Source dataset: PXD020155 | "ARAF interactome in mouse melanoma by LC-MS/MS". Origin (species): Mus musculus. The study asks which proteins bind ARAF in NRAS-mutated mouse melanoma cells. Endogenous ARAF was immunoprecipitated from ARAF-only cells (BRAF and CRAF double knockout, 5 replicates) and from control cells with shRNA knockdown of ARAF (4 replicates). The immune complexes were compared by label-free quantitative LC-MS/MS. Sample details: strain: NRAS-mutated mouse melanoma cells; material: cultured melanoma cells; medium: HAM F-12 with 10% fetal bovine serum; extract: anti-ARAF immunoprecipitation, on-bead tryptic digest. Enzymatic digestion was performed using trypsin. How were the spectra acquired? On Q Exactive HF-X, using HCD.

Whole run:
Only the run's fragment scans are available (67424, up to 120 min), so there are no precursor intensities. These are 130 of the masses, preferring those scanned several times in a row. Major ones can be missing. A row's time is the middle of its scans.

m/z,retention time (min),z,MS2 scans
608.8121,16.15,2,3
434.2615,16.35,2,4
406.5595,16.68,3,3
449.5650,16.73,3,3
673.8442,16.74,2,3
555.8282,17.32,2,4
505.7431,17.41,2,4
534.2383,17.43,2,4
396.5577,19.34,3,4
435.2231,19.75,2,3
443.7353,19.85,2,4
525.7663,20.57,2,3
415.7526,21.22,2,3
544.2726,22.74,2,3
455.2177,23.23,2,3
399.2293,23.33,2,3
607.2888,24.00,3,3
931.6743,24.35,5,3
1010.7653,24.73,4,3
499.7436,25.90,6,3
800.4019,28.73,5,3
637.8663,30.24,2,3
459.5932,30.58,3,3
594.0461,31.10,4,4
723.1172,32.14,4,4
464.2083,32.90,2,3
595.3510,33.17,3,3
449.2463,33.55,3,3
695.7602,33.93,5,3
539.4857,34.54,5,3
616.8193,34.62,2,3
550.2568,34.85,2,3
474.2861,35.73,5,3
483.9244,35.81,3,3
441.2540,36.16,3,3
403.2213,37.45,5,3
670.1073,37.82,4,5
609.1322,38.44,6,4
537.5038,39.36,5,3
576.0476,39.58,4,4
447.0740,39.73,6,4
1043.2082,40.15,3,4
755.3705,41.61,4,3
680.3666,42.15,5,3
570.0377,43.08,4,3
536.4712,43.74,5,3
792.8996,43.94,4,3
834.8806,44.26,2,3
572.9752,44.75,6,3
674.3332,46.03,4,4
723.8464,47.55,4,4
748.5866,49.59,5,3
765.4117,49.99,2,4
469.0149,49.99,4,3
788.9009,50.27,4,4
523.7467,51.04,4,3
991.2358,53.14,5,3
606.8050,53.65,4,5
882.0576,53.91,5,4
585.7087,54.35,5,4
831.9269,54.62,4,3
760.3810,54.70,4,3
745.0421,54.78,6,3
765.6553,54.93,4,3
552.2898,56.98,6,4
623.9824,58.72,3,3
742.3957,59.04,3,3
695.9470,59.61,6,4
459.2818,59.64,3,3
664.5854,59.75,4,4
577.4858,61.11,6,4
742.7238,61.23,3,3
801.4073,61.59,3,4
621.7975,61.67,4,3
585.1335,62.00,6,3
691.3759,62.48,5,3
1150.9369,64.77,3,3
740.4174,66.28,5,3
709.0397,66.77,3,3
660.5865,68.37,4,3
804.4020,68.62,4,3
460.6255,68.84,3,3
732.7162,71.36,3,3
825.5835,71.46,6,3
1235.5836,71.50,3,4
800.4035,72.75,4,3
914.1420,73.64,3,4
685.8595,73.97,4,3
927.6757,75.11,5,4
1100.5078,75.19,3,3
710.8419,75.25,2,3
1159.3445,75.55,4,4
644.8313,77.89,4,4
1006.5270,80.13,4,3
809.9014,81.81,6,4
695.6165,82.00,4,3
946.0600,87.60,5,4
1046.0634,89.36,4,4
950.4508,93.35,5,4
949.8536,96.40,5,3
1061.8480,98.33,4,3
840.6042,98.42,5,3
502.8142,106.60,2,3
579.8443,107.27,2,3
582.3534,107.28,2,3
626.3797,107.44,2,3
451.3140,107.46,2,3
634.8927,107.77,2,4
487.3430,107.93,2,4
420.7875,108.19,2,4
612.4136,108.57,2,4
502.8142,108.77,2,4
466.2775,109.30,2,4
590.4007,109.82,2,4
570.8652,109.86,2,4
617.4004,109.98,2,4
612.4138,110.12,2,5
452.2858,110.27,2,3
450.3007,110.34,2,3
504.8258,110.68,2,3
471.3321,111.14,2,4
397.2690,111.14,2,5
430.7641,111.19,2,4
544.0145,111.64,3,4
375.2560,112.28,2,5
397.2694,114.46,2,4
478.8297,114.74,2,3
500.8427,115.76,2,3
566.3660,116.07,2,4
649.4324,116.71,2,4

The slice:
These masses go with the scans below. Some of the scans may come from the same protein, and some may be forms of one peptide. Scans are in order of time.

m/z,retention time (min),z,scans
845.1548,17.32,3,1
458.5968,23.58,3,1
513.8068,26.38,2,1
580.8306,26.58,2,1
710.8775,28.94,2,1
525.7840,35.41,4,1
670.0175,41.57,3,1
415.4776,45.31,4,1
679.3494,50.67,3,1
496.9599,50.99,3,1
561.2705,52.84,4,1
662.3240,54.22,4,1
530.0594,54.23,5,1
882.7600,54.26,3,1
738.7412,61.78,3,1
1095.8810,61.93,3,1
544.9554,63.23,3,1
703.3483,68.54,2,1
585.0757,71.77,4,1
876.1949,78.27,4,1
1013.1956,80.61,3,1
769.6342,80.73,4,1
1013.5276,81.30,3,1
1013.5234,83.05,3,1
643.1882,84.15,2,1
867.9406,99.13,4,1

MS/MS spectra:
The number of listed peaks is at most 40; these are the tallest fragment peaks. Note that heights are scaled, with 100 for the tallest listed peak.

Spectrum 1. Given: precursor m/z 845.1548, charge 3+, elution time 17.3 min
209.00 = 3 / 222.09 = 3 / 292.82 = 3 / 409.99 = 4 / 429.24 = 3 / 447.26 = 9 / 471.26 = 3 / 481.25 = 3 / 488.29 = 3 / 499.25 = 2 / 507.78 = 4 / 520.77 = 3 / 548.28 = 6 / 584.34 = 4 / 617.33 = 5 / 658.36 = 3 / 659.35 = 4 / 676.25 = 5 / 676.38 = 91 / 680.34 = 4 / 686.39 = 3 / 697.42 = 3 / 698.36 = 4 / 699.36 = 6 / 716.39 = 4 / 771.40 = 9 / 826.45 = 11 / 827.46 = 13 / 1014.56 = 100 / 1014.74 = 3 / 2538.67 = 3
Annotation: -
Rank 1: unidentified

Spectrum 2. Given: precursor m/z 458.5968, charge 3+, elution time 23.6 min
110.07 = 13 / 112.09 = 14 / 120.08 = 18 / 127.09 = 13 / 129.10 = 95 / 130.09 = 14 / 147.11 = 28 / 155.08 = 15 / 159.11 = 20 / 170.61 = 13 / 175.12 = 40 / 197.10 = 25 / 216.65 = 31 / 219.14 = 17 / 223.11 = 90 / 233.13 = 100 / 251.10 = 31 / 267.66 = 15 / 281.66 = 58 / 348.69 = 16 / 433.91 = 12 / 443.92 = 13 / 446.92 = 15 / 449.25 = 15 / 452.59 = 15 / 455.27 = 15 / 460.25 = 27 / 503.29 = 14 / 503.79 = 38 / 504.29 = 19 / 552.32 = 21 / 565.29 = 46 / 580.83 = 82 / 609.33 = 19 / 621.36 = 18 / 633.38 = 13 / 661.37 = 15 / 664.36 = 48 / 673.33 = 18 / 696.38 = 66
Annotation:
112.09: immonium R-NH3
127.09: int GP-CO
155.08: int GP
175.12: y1
197.10: b2-NH3
233.13: b5^2
281.66: b6^2
348.69: y6-NH3^2
452.59: precursor-H2O^3
455.27: y8^2
460.25: y4
503.79: y9^2
552.32: y10^2
580.83: y11^2
633.38: a7
661.37: b7
696.38: y6-NH3
Rank 1: GRGPPPVPRPTSR - 99%
Protein: FMR1 autosomal homolog 2 (Fxr2, A0A991EKZ2)

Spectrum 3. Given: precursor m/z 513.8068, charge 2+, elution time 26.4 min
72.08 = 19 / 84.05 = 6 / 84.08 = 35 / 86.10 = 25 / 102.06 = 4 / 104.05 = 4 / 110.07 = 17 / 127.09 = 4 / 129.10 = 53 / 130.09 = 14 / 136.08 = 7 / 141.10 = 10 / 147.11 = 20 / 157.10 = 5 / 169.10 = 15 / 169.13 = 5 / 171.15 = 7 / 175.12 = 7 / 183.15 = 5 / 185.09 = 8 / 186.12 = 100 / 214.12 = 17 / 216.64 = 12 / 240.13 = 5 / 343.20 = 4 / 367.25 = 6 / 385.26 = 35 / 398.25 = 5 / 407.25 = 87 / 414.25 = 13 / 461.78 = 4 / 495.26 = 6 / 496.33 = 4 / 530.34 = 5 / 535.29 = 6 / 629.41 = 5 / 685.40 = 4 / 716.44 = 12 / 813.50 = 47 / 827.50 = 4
Annotation:
72.08: immonium V
84.08: immonium K-NH3
86.10: immonium L/I
129.10: y1-H2O
130.09: y1-NH3
147.11: y1
157.10: int PS-CO
185.09: int PS
186.12: a2
214.12: b2
398.25: y7-H2O^2
407.25: y7^2
530.34: y4
629.41: y5
716.44: y6
813.50: y7
Rank 1: NVPSVNRLK - 99%
Protein: Protein FAM91A1 (Fam91a1, Q3UVG3)

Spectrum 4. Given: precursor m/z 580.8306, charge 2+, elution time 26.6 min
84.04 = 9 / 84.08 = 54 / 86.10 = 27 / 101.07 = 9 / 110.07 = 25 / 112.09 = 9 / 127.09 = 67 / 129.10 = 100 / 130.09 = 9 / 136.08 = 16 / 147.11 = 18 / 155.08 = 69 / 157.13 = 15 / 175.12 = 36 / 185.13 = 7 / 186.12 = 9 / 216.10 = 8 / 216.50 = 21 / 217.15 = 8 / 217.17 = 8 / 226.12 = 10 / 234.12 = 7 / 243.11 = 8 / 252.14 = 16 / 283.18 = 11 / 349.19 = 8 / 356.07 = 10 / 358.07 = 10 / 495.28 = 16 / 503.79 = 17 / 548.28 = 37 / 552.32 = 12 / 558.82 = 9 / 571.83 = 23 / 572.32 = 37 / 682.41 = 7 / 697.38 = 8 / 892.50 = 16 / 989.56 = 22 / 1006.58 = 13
Relative to scan 2, the neutral mass is about 213.12 Da lighter. The peaks in common include that scan's y1, y9^2 and y10^2.
Annotation:
112.09: immonium R-NH3
127.09: a2
155.08: b2
175.12: y1
234.12: b3-H2O
252.14: b3
349.19: b4
495.28: y9-NH3^2
503.79: y9^2
552.32: y10^2
571.83: precursor-H2O^2
572.32: precursor-NH3^2
892.50: y8-NH3
989.56: y9-NH3
1006.58: y9
Rank 1: GPPPVPRPTSR - 99%
Protein: FMR1 autosomal homolog 2 (Fxr2, A0A991EKZ2)

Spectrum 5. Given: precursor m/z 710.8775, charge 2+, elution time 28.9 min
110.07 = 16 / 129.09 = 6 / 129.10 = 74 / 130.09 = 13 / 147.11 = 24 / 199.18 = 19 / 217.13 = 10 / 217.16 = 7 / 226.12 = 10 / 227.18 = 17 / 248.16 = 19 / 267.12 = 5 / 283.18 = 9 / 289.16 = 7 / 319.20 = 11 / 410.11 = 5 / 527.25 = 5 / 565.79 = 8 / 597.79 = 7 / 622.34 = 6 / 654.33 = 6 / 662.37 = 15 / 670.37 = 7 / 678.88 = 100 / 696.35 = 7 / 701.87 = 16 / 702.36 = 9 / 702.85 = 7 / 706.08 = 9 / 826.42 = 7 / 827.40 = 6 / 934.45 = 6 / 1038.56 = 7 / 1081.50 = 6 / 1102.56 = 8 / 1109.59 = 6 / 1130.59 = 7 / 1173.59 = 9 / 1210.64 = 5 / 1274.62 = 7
Annotation:
129.10: y1-H2O
130.09: y1-NH3
147.11: y1
199.18: a2
227.18: b2
248.16: y2
319.20: y3
565.79: y10-CH4SO^2
597.79: y10^2
622.34: y11-CH4SO^2
654.33: y11^2
678.88: precursor-CH4SO^2
701.87: precursor-H2O^2
702.36: precursor-NH3^2
934.45: y8
1038.56: b9-CH4SO
1081.50: y9
1102.56: b9
1109.59: b10-CH4SO
1173.59: b10
1210.64: b11-CH4SO
1274.62: b11
Rank 1: LLLM[Oxidation]SRNEEATK - 99%
Protein: FMR1 autosomal homolog 2 (Fxr2, A0A991EKZ2)

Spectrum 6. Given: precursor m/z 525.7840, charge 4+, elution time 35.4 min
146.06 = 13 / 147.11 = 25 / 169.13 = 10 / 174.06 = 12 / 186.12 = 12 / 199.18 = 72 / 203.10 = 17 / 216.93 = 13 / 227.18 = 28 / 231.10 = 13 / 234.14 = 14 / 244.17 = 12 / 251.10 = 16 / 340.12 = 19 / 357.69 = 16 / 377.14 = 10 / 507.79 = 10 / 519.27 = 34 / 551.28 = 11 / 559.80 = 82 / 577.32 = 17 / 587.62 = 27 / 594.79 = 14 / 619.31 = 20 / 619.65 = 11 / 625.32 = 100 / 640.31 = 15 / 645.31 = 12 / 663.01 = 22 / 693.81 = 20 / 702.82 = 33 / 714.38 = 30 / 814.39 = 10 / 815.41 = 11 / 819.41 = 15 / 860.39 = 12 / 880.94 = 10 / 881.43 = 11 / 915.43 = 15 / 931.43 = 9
Annotation:
147.11: y1
199.18: a2
203.10: int ET-CO
227.18: b2
231.10: int ET
234.14: y2
357.69: y6^2
507.79: y9^2
577.32: y5
587.62: y15^3
625.32: y16^3
663.01: y17^3
714.38: y6
815.41: y14^2
880.94: y15^2
Rank 1: LLLMSRNEEATKHLETSK - 99%
Protein: FMR1 autosomal homolog 2 (Fxr2, A0A991EKZ2)

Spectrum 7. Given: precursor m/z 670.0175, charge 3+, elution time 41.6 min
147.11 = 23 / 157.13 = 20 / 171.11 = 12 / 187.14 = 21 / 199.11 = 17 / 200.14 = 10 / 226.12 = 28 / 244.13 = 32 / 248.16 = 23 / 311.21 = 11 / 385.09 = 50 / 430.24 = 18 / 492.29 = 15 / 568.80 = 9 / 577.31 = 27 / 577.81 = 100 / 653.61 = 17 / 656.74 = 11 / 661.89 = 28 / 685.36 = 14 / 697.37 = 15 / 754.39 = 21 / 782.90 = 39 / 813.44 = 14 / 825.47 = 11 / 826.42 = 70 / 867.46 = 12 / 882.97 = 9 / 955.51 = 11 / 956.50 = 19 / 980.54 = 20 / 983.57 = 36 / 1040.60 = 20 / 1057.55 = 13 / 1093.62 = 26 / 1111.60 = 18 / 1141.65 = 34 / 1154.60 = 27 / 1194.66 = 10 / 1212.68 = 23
Annotation:
147.11: y1
226.12: b3-H2O
244.13: b3
430.24: y3
685.36: y6
697.37: y14^2
754.39: y16^2
782.90: y17^2
882.97: y19^2
1111.60: y10
Rank 1: AATLSGGGGPGAQAARPGTPWK - 90%
Protein: Terminal nucleotidyltransferase 4A (Tent4a, Q6PB75)

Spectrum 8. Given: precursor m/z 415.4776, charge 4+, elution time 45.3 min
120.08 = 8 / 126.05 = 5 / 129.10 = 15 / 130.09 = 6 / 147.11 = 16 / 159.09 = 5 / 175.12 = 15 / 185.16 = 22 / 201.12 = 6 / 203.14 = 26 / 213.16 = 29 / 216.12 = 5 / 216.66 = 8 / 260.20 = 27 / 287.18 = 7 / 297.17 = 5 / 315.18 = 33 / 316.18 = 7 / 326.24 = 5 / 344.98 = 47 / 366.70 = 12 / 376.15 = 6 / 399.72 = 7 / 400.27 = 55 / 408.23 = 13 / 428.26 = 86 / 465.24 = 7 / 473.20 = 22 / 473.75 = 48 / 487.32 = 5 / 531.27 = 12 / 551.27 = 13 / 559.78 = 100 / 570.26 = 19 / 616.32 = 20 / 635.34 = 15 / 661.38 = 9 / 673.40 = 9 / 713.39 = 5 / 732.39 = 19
Annotation:
120.08: immonium F
175.12: y1
201.12: int SL
287.18: a3
297.17: b3-H2O
315.18: b3
316.18: y7^3
399.72: y6-NH3^2
400.27: a4
408.23: y6^2
428.26: b4
465.24: y7-NH3^2
473.75: y7^2
531.27: y8^2
551.27: y9-NH3^2
559.78: y9^2
616.32: y10^2
661.38: y5-NH3
713.39: b7
Rank 1: RASLLGDMHFRSLR - 99%
Protein: FMR1 autosomal homolog 2 (Fxr2, A0A991EKZ2)

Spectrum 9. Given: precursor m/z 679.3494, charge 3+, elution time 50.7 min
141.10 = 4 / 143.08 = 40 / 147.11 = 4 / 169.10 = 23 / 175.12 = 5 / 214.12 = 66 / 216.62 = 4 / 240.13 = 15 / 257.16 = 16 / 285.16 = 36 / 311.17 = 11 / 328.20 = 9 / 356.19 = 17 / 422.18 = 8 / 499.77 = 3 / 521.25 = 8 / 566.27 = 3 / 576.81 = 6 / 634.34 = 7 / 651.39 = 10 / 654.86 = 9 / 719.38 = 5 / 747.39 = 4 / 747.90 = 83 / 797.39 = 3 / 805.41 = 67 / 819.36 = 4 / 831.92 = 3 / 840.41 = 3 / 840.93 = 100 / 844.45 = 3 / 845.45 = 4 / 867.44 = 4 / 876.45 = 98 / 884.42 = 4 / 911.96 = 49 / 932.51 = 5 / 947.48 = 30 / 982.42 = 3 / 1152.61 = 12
Annotation:
143.08: b2
175.12: y1
214.12: b3
257.16: a4
285.16: b4
328.20: a5
356.19: b5
422.18: y4
499.77: y10^2
521.25: y5
576.81: y12^2
634.34: y6
654.86: y13^2
719.38: y14^2
747.90: y15^2
805.41: y16^2
831.92: y17-H2O^2
840.93: y17^2
867.44: y18-H2O^2
876.45: y18^2
884.42: b10
911.96: y19^2
947.48: y20^2
1152.61: y12
Rank 1: AAAAAADGERPGPGPLLVGCSR - 99%
Protein: FMR1 autosomal homolog 2 (Fxr2, A0A991EKZ2)

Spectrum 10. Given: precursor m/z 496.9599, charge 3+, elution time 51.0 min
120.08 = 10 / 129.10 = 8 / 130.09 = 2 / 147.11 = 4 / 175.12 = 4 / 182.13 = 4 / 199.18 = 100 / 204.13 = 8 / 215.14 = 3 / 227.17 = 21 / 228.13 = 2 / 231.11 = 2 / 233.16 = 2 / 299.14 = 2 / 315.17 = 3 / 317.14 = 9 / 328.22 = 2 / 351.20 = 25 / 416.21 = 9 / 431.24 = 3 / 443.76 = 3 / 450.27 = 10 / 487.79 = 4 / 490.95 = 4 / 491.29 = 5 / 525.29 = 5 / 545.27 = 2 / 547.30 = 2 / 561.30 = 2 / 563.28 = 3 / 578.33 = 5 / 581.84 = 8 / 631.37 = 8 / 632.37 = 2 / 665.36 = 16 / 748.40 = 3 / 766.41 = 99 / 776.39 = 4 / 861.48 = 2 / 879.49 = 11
Annotation:
175.12: y1
228.13: b2
443.76: y7^2
490.95: precursor-H2O^3
491.29: precursor-NH3^3
525.29: y8^2
581.84: y9^2
631.37: y10^2
Rank 1: QVVLYSIRNQLR - 90%
Protein: Protein FAM91A1 (Fam91a1, Q3UVG3)
Probably co-isolated: LITSQVFGK (2+), giving y1 147.11, y2 204.13, b2 227.17, b3 328.22, y3 351.20, y4 450.27, y5 578.33, y6 665.36, y7 766.41, y8 879.49

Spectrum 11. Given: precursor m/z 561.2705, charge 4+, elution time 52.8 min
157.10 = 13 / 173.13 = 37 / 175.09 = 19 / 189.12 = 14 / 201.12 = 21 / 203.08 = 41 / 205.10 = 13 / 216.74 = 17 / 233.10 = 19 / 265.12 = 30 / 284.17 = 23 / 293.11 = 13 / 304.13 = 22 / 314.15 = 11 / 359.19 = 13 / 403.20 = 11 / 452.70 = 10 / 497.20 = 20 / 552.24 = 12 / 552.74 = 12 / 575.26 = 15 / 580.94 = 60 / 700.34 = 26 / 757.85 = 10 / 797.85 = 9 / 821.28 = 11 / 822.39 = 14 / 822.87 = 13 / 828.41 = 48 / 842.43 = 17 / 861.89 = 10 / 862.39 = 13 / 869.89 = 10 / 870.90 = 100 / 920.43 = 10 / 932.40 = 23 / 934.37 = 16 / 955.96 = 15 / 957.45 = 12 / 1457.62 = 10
Annotation:
173.13: a2
175.09: int MA-CO
201.12: b2
203.08: int MA
205.10: int TM-CO
233.10: int TM
284.17: y2
304.13: int TMA
314.15: b3-H2O
403.20: b4
580.94: y15^3
700.34: y12^2
757.85: y13^2
861.89: y15-H2O^2
862.39: y15-NH3^2
870.90: y15^2
920.43: y16^2
955.96: y17^2
Rank 1: VTMAVPEDLREACSNENVHK - 90%
Protein: FMR1 autosomal homolog 2 (Fxr2, A0A991EKZ2)

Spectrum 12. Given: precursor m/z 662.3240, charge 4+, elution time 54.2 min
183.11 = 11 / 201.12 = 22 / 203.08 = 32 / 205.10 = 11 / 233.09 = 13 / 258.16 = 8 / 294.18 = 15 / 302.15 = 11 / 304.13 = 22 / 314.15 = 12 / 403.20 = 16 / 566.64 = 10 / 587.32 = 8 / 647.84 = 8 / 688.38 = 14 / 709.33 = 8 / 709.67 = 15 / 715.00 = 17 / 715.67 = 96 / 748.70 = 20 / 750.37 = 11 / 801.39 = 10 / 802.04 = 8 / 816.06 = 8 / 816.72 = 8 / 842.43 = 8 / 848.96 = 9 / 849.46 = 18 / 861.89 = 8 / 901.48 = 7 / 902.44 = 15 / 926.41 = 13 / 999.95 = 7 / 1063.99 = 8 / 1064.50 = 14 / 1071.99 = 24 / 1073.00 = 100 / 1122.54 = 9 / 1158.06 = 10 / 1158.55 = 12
Relative to scan 11, this peptide measures about 404.21 Da heavier. Recurring here: that scan's b2 and b4. Moved by the same mass, divided by the ion's charge: scan 11's y2 to 688.38 (y5 here), y12^2 to 902.44 (y15^2 here), y15^2 to 1073.00 (y18^2 here), y15^3 to 715.67 (y18^3 here), y16^2 to 1122.54 (y19^2 here).
Annotation:
183.11: b2-H2O
201.12: b2
203.08: int MA
205.10: int TM-CO
233.09: int TM
294.18: y2
302.15: int MAV
304.13: int TMA
314.15: b3-H2O
403.20: b4
688.38: y5
715.67: y18^3
748.70: y19^3
816.06: y21^3
901.48: y7
902.44: y15^2
1063.99: y18-H2O^2
1064.50: y18-NH3^2
1073.00: y18^2
1122.54: y19^2
1158.06: y20^2
Rank 1: VTMAVPEDLREACSNENVHKEFK - 90%
Protein: FMR1 autosomal homolog 2 (Fxr2, A0A991EKZ2)

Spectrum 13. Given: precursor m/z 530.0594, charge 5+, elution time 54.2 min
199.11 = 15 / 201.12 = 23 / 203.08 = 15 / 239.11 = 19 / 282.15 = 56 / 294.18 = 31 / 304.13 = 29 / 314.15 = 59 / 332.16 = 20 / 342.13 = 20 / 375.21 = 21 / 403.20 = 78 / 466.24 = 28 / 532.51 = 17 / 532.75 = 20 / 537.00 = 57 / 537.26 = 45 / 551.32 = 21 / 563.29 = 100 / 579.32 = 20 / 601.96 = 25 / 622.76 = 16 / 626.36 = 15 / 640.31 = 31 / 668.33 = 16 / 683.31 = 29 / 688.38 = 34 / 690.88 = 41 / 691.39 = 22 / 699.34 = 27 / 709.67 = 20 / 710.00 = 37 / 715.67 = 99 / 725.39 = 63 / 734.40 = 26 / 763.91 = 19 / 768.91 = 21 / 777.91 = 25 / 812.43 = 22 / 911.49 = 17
Same neutral mass as scan 12, at another charge and at about the same time. Recurring here: that scan's b2, b4, y2, y5 and y18^3.
Annotation:
201.12: b2
294.18: y2
304.13: int TMA
314.15: b3-H2O
332.16: b3
342.13: int PED
375.21: a4
403.20: b4
551.32: y4
601.96: y15^3
640.31: y16^3
683.31: y17^3
688.38: y5
699.34: b13-H2O^2
715.67: y18^3
Rank 1: VTMAVPEDLREACSNENVHKEFK - 90%
Protein: FMR1 autosomal homolog 2 (Fxr2, A0A991EKZ2)

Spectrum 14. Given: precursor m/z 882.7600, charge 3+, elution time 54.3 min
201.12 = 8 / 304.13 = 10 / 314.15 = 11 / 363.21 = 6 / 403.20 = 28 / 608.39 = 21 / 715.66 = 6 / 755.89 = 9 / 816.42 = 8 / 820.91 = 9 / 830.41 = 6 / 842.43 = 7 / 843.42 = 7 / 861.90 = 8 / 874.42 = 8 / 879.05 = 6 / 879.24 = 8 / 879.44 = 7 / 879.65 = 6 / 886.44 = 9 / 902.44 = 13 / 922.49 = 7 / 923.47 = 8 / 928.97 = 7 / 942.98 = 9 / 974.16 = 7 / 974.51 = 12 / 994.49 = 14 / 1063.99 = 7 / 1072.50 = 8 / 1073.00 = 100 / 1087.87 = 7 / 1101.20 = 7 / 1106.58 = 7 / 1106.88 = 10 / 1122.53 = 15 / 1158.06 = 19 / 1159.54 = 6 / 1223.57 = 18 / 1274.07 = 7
Same neutral mass as scan 12, at another charge and at about the same time. The peaks in common include that scan's b2, b4, y15^2, y18^2, y19^2 and y20^2.
Annotation:
201.12: b2
304.13: int TMA
314.15: b3-H2O
403.20: b4
902.44: y15^2
1063.99: y18-H2O^2
1073.00: y18^2
1122.53: y19^2
1158.06: y20^2
1223.57: y21^2
Rank 1: VTMAVPEDLREACSNENVHKEFK - 60%
Protein: FMR1 autosomal homolog 2 (Fxr2, A0A991EKZ2), if the peptide is right

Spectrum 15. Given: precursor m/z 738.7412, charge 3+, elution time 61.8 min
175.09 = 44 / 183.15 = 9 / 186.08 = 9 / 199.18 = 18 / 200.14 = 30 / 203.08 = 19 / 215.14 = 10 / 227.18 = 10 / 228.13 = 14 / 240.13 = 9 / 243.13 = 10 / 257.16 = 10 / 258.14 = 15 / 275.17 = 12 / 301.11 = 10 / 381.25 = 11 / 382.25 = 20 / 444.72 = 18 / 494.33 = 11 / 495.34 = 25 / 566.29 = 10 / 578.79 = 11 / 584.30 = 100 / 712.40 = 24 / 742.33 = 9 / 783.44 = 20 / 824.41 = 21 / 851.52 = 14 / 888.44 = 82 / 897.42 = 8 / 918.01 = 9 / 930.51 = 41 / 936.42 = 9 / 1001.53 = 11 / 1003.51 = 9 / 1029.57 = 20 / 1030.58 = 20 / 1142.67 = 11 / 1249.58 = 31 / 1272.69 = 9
Annotation:
200.14: a2
228.13: b2
275.17: b5-NH3^2
444.72: y8^2
888.44: y8
1001.53: y9
Rank 1: NIKPLLTAFSQLPGSENEKK - 90%
Protein: THO complex subunit 1 (Thoc1, Q8R3N6)

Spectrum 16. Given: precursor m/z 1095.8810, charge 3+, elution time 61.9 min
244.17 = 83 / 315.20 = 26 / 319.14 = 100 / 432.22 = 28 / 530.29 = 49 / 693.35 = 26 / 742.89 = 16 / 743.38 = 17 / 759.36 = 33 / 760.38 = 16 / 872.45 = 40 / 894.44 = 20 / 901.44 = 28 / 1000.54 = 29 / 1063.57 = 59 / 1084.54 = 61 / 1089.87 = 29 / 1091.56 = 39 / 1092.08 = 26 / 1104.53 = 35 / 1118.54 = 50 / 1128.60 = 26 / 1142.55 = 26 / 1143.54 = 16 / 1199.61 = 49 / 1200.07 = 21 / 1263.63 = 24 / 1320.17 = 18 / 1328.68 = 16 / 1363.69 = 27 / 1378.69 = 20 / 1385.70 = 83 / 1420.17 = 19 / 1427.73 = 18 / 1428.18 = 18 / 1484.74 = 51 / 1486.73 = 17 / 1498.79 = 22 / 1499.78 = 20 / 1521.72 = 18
Annotation:
244.17: y2
315.20: y3
319.14: b3
432.22: b4
530.29: y5
693.35: y13^2
742.89: y14^2
759.36: y7
872.45: y8
901.44: b17^2
1000.54: y9
1084.54: y21^2
1089.87: precursor-H2O^3
1118.54: b10
1128.60: y10
1263.63: y24^2
1320.17: y25^2
1328.68: y12
1363.69: y26^2
1378.69: b26^2
1385.70: y13
1427.73: y27^2
1521.72: b29^2
Rank 1: NGFIQSLKDDPSQSANVVGEAQKLNDSQAPK - 75%

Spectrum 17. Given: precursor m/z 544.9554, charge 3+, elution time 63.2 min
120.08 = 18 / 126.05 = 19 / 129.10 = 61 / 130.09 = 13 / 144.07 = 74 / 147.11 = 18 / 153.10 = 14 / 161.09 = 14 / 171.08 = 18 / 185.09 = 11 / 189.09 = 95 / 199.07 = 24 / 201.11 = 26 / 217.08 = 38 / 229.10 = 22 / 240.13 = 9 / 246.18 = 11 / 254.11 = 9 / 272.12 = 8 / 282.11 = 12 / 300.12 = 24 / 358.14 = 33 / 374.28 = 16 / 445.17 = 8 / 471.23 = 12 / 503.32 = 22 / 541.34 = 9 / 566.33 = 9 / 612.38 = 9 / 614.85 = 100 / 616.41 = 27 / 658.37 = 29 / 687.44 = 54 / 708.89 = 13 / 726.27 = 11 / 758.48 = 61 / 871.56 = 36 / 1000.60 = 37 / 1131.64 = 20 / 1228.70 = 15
Annotation:
129.10: y1-H2O
130.09: y1-NH3
147.11: y1
185.09: int SP
189.09: a2
199.07: b2-H2O
201.11: int PM-CO
217.08: b2
229.10: int PM
246.18: y2
300.12: b3-H2O
358.14: int PME
374.28: y3
445.17: int SPME
471.23: int PMEL
503.32: y4
566.33: y10^2
614.85: y11^2
616.41: y5
658.37: y12^2
687.44: y6
708.89: y13^2
758.48: y7
871.56: y8
1000.60: y9
1131.64: y10
1228.70: y11
Rank 1: DTTSPMELAALEKVK - 99%
Protein: Phosphofurin acidic cluster sorting protein 1 (Pacs1, Q8K212)

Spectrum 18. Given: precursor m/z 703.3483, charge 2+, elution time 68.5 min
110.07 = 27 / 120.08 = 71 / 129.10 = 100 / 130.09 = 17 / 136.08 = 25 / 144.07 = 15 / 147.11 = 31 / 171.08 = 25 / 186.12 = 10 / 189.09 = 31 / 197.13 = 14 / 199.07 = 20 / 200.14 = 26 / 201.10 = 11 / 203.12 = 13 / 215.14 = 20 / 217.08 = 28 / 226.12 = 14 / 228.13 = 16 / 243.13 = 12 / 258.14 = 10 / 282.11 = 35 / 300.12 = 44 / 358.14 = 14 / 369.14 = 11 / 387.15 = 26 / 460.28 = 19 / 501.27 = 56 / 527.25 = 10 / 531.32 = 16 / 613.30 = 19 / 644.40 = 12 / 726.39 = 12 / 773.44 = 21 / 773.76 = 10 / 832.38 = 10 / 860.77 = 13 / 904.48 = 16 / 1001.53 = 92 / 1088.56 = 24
Against scan 17, the neutral mass is about 227.16 Da lighter. Shared peaks include that scan's b2 and y1. Shifted by that mass: that scan's y6 to 460.28 (y4 here), y7 to 531.32 (y5 here), y8 to 644.40 (y6 here), y9 to 773.44 (y7 here), y10 to 904.48 (y8 here).
Annotation:
129.10: y1-H2O
130.09: y1-NH3
147.11: y1
189.09: a2
199.07: b2-H2O
215.14: int EL-CO
217.08: b2
243.13: int EL
258.14: y2-H2O
300.12: b3-H2O
358.14: int PME
387.15: b4-H2O
460.28: y4
501.27: y9^2
531.32: y5
613.30: int PMELAA
644.40: y6
773.44: y7
904.48: y8
1001.53: y9
1088.56: y10
Rank 1: DTTSPMELAALEK - 99%
Protein: Phosphofurin acidic cluster sorting protein 1 (Pacs1, Q8K212)

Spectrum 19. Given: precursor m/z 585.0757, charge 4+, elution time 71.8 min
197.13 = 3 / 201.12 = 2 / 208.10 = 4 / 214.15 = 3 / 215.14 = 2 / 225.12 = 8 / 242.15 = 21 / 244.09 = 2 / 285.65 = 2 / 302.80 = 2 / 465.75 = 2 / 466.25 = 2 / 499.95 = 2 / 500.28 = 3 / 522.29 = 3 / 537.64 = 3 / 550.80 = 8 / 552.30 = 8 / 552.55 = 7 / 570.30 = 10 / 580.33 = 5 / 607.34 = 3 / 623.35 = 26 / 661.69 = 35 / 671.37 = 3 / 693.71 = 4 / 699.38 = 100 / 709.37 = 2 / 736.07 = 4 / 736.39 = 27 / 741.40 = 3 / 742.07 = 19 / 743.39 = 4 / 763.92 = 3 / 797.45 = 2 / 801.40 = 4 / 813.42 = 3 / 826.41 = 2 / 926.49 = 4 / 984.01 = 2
Annotation:
214.15: a2
225.12: b2-NH3
242.15: b2
285.65: y6^2
465.75: y9^2
499.95: y14^3
500.28: y14^3+i
522.29: y10^2
537.64: y15^3
550.80: y11^2
552.30: y6-H2O
570.30: y6
580.33: y16^3
607.34: y12^2
623.35: y17^3
661.69: y18^3
671.37: y13^2
699.38: y19^3
709.37: y7-NH3
742.07: y20^3
797.45: b14-H2O^2
Rank 1: LQIDEQLRQIGLGFRPPGSGR - 99%
Protein: FMR1 autosomal homolog 2 (Fxr2, A0A991EKZ2)

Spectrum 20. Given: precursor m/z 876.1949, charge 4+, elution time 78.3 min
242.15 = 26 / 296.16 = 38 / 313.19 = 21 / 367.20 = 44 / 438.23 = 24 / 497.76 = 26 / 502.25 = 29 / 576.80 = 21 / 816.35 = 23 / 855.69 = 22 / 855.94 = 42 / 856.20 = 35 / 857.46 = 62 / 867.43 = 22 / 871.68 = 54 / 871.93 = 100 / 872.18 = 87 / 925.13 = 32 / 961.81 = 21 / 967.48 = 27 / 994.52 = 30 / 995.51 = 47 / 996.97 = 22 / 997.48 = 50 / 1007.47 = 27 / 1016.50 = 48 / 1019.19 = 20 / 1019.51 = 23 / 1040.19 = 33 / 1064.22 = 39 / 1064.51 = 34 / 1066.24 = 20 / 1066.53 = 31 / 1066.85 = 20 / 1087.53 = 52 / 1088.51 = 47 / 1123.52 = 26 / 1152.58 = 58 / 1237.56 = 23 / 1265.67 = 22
Annotation:
242.15: b2
296.16: b3-NH3
313.19: b3
367.20: b4-NH3
438.23: b5-NH3
497.76: y9^2
576.80: y11^2
857.46: y8
871.68: precursor-H2O^4
871.93: precursor-NH3^4
872.18: precursor-NH3^4+i
925.13: b26^3
967.48: y26^3
994.52: y9
997.48: y19-NH3^2
1016.50: y27^3
1040.19: y28^3
1087.53: y30^3
1152.58: y11
1265.67: y12
Rank 1: QLAAAFQEEFTVREDLM[Oxidation]GLAIGTHGANIQQAR - 90%
Protein: FMR1 autosomal homolog 2 (Fxr2, A0A991EKZ2)

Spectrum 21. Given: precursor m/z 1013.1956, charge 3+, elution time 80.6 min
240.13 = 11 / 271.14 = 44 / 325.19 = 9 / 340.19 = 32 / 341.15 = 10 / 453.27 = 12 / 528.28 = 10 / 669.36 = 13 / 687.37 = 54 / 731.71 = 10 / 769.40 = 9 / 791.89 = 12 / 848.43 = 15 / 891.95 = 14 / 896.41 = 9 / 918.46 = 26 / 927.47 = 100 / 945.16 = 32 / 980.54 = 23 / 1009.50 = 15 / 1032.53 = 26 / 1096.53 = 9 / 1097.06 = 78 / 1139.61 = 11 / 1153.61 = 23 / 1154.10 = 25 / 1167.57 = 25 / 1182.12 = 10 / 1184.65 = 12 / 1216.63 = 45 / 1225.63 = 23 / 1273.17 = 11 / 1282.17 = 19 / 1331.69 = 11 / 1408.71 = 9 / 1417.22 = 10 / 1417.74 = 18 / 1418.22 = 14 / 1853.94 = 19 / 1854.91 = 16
Annotation:
271.14: int VNG
340.19: int PLE
341.15: b4-H2O
453.27: int PLEL
669.36: b7-H2O
687.37: b7
791.89: b16^2
848.43: b17^2
891.95: b18^2
918.46: b19-H2O^2
927.47: b19^2
1032.53: b21^2
1097.06: b22^2
1153.61: b12
1182.12: b24^2
1184.65: y12
1216.63: b25-H2O^2
1225.63: b25^2
1273.17: b26-H2O^2
1282.17: b26^2
1331.69: b27^2
1408.71: b29-NH3^2
1417.22: b29^2
1853.94: b19
Rank 1: GDSVSKLPKGPSENGELSAPLELGSLVNGVS - 90%
Protein: FMR1 autosomal homolog 2 (Fxr2, A0A991EKZ2)

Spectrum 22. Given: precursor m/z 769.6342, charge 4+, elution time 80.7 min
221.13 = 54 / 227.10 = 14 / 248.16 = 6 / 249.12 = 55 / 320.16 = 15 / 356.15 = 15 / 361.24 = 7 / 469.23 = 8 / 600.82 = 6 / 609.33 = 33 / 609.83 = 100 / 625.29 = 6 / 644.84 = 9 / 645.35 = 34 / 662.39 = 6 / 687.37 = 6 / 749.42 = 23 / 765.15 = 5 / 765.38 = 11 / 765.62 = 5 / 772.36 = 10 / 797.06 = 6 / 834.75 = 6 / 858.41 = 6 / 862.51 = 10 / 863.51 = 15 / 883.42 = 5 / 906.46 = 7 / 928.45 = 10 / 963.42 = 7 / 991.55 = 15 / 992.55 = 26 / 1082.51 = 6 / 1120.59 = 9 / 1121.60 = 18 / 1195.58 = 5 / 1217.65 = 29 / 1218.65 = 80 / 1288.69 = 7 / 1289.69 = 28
Annotation:
687.37: b7
765.38: precursor-NH3^4
883.42: b18-NH3^2
906.46: y27^3
Rank 1: GDSVSKLPKGPSENGELSAPLELGSLVNGVS + a calcium ion in place of two protons (+37.947 Da) (site open) - 40%
Protein: FMR1 autosomal homolog 2 (Fxr2, A0A991EKZ2), if the peptide is right

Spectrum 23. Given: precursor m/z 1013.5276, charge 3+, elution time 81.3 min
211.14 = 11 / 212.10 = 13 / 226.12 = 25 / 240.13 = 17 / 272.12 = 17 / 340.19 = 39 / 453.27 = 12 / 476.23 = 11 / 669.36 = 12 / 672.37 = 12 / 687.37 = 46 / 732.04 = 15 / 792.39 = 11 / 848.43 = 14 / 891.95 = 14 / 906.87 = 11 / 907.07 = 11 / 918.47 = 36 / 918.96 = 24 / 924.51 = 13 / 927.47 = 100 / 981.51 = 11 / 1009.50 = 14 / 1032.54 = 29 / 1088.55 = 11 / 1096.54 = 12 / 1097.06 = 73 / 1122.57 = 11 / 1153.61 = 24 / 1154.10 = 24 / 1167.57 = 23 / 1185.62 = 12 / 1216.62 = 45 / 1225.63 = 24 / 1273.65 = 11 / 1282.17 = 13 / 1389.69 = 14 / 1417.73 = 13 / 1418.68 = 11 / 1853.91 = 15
Relative to scan 21, this peptide measures about 1.00 Da heavier. Shared peaks include scan 21's b17^2, b18^2, b19, b19^2, b21^2, b22^2, b25^2 and b26^2. Shifted by that mass, divided by the ion's charge: scan 21's b29^2 to 1417.73.
Annotation:
211.14: int LP
272.12: int VN[Deamidated]G
340.19: int PLE
453.27: int PLEL
476.23: y5
669.36: b7-H2O
687.37: b7
848.43: b17^2
891.95: b18^2
918.47: b19-H2O^2
918.96: b19-NH3^2
927.47: b19^2
1032.54: b21^2
1088.55: b22-NH3^2
1097.06: b22^2
1153.61: b12
1216.62: b25-H2O^2
1225.63: b25^2
1273.65: b26-NH3^2
1282.17: b26^2
1417.73: b29^2
1853.91: b19
Rank 1: GDSVSKLPKGPSENGELSAPLELGSLVN[Deamidated]GVS - 80% or GDSVSKLPKGPSENGELSAPLELGSLVNGVS via the M+1 peak - 5%
Protein: FMR1 autosomal homolog 2 (Fxr2, A0A991EKZ2)

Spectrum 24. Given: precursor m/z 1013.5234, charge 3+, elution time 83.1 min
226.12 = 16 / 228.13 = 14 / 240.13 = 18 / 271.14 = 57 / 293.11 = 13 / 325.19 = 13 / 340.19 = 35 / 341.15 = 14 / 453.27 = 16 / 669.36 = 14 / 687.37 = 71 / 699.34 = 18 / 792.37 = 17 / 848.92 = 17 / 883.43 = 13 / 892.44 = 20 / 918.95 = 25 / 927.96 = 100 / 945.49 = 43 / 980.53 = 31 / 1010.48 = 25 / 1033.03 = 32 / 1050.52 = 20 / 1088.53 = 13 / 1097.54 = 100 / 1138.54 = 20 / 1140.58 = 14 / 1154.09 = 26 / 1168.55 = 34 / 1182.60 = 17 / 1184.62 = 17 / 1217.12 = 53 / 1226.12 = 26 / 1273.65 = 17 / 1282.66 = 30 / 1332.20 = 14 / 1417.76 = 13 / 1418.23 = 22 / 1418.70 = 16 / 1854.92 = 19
Relative to scan 21, the neutral mass is about 0.98 Da heavier. Recurring here: scan 21's b7. Shifted by that mass, divided by the ion's charge: that scan's b16^2 to 792.37, b17^2 to 848.92, b18^2 to 892.44, b19 to 1854.92, b19^2 to 927.96.
Annotation:
271.14: int VNG
340.19: int PLE
341.15: b4-H2O
453.27: int PLEL
669.36: b7-H2O
687.37: b7
699.34: b14^2
792.37: b16^2
848.92: b17^2
883.43: b18-H2O^2
892.44: b18^2
918.95: b19-H2O^2
927.96: b19^2
1033.03: b21^2
1088.53: b22-H2O^2
1097.54: b22^2
1154.09: b23^2
1182.60: b24^2
1217.12: b25-H2O^2
1226.12: b25^2
1273.65: b26-H2O^2
1282.66: b13
1332.20: b27^2
1854.92: b19
Rank 1: GDSVSKLPKGPSEN[Deamidated]GELSAPLELGSLVNGVS - 60%
Protein: FMR1 autosomal homolog 2 (Fxr2, A0A991EKZ2), if the peptide is right

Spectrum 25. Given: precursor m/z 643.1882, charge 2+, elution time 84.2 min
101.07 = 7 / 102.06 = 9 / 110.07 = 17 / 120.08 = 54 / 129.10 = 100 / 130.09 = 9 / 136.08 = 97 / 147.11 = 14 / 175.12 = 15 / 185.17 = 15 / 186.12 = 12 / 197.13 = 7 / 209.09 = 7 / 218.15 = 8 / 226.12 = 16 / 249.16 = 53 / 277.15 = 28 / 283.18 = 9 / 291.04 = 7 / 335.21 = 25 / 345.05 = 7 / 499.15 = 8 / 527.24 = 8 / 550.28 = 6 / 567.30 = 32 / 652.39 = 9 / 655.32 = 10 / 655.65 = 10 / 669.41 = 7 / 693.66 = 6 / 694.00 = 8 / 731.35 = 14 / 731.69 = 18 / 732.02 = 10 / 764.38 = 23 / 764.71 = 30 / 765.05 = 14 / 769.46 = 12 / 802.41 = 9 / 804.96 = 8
Annotation: -
Rank 1: none found

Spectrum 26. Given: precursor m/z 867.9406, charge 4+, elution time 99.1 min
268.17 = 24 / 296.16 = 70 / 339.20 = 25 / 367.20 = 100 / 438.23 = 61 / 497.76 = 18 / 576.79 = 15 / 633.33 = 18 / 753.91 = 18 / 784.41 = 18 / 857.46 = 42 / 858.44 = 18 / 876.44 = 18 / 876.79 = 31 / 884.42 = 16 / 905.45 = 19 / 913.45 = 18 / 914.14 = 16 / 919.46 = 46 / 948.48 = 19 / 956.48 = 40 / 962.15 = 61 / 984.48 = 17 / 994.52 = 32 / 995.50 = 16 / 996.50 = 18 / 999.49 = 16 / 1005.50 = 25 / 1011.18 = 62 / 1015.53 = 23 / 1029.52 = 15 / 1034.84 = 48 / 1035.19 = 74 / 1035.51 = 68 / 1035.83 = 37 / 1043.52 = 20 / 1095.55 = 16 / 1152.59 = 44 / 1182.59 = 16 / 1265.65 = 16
Compared with scan 20, the neutral mass is about 33.02 Da lighter. The peaks in common include that scan's y8, y9, y9^2, y11, y11^2 and y12.
Annotation:
268.17: a3
296.16: b3
339.20: a4
367.20: b4
438.23: b5
497.76: y9^2
576.79: y11^2
633.33: y12^2
753.91: y15^2
784.41: y22^3
857.46: y8
876.44: y24^3
919.46: y25^3
962.15: y26^3
994.52: y9
1011.18: y27^3
1034.84: y28^3
1095.55: y10
1152.59: y11
1265.65: y12
Rank 1: [Gln->pyro-Glu]-QLAAAFQEEFTVREDLMGLAIGTHGANIQQAR - 90%
Protein: FMR1 autosomal homolog 2 (Fxr2, A0A991EKZ2)

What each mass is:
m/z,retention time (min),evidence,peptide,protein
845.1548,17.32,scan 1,unlabelled,-
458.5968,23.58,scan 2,GRGPPPVPRPTSR,Fxr2
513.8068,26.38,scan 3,NVPSVNRLK,Fam91a1
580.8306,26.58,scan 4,GPPPVPRPTSR,Fxr2
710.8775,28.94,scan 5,LLLM[Oxidation]SRNEEATK,Fxr2
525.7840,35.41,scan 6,LLLMSRNEEATKHLETSK,Fxr2
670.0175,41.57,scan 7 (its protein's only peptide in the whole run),AATLSGGGGPGAQAARPGTPWK,Tent4a (rests on one peptide)
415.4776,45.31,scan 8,RASLLGDMHFRSLR,Fxr2
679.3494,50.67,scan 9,AAAAAADGERPGPGPLLVGCSR,Fxr2
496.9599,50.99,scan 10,QVVLYSIRNQLR,Fam91a1
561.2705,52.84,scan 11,VTMAVPEDLREACSNENVHK,Fxr2
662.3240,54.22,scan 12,VTMAVPEDLREACSNENVHKEFK,Fxr2
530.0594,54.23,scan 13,VTMAVPEDLREACSNENVHKEFK,Fxr2
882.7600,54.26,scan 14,VTMAVPEDLREACSNENVHKEFK (uncertain),"Fxr2, if the peptide is right"
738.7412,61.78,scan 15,NIKPLLTAFSQLPGSENEKK,Thoc1
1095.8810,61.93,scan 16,NGFIQSLKDDPSQSANVVGEAQKLNDSQAPK (uncertain),-
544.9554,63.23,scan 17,DTTSPMELAALEKVK,Pacs1
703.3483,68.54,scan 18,DTTSPMELAALEK,Pacs1
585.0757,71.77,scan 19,LQIDEQLRQIGLGFRPPGSGR,Fxr2
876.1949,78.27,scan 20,QLAAAFQEEFTVREDLM[Oxidation]GLAIGTHGANIQQAR,Fxr2
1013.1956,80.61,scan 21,GDSVSKLPKGPSENGELSAPLELGSLVNGVS,Fxr2
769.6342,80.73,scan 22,"GDSVSKLPKGPSENGELSAPLELGSLVNGVS plus a calcium ion in place of two protons (+37.947 Da), site not determined (only a guess)","Fxr2, if the peptide is right"
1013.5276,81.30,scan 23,GDSVSKLPKGPSENGELSAPLELGSLVN[Deamidated]GVS (uncertain),Fxr2
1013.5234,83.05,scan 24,GDSVSKLPKGPSEN[Deamidated]GELSAPLELGSLVNGVS (uncertain),"Fxr2, if the peptide is right"
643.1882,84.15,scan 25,unlabelled,-
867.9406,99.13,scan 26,[Gln->pyro-Glu]-QLAAAFQEEFTVREDLMGLAIGTHGANIQQAR,Fxr2

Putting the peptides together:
- Scans 2, 4, 5, 6, 8, 9, 11, 12, 13, 19, 20, 21, 23 and 26: 11 peptides of FMR1 autosomal homolog 2 (Fxr2, A0A991EKZ2). These scans cover residues 6-27, 214-236, 265-278, 281-330, 454-474, 566-578 and 719-749 of its 749 residues. Scans 14, 22 and 24 may belong here too.
- Scans 3 and 10: 2 peptides of Protein FAM91A1 (Fam91a1, Q3UVG3). These scans cover residues 36-47 and 313-321 of its 837 residues.
- Scans 17 and 18: 2 peptides of Phosphofurin acidic cluster sorting protein 1 (Pacs1, Q8K212). These scans cover residues 425-439 of its 961 residues.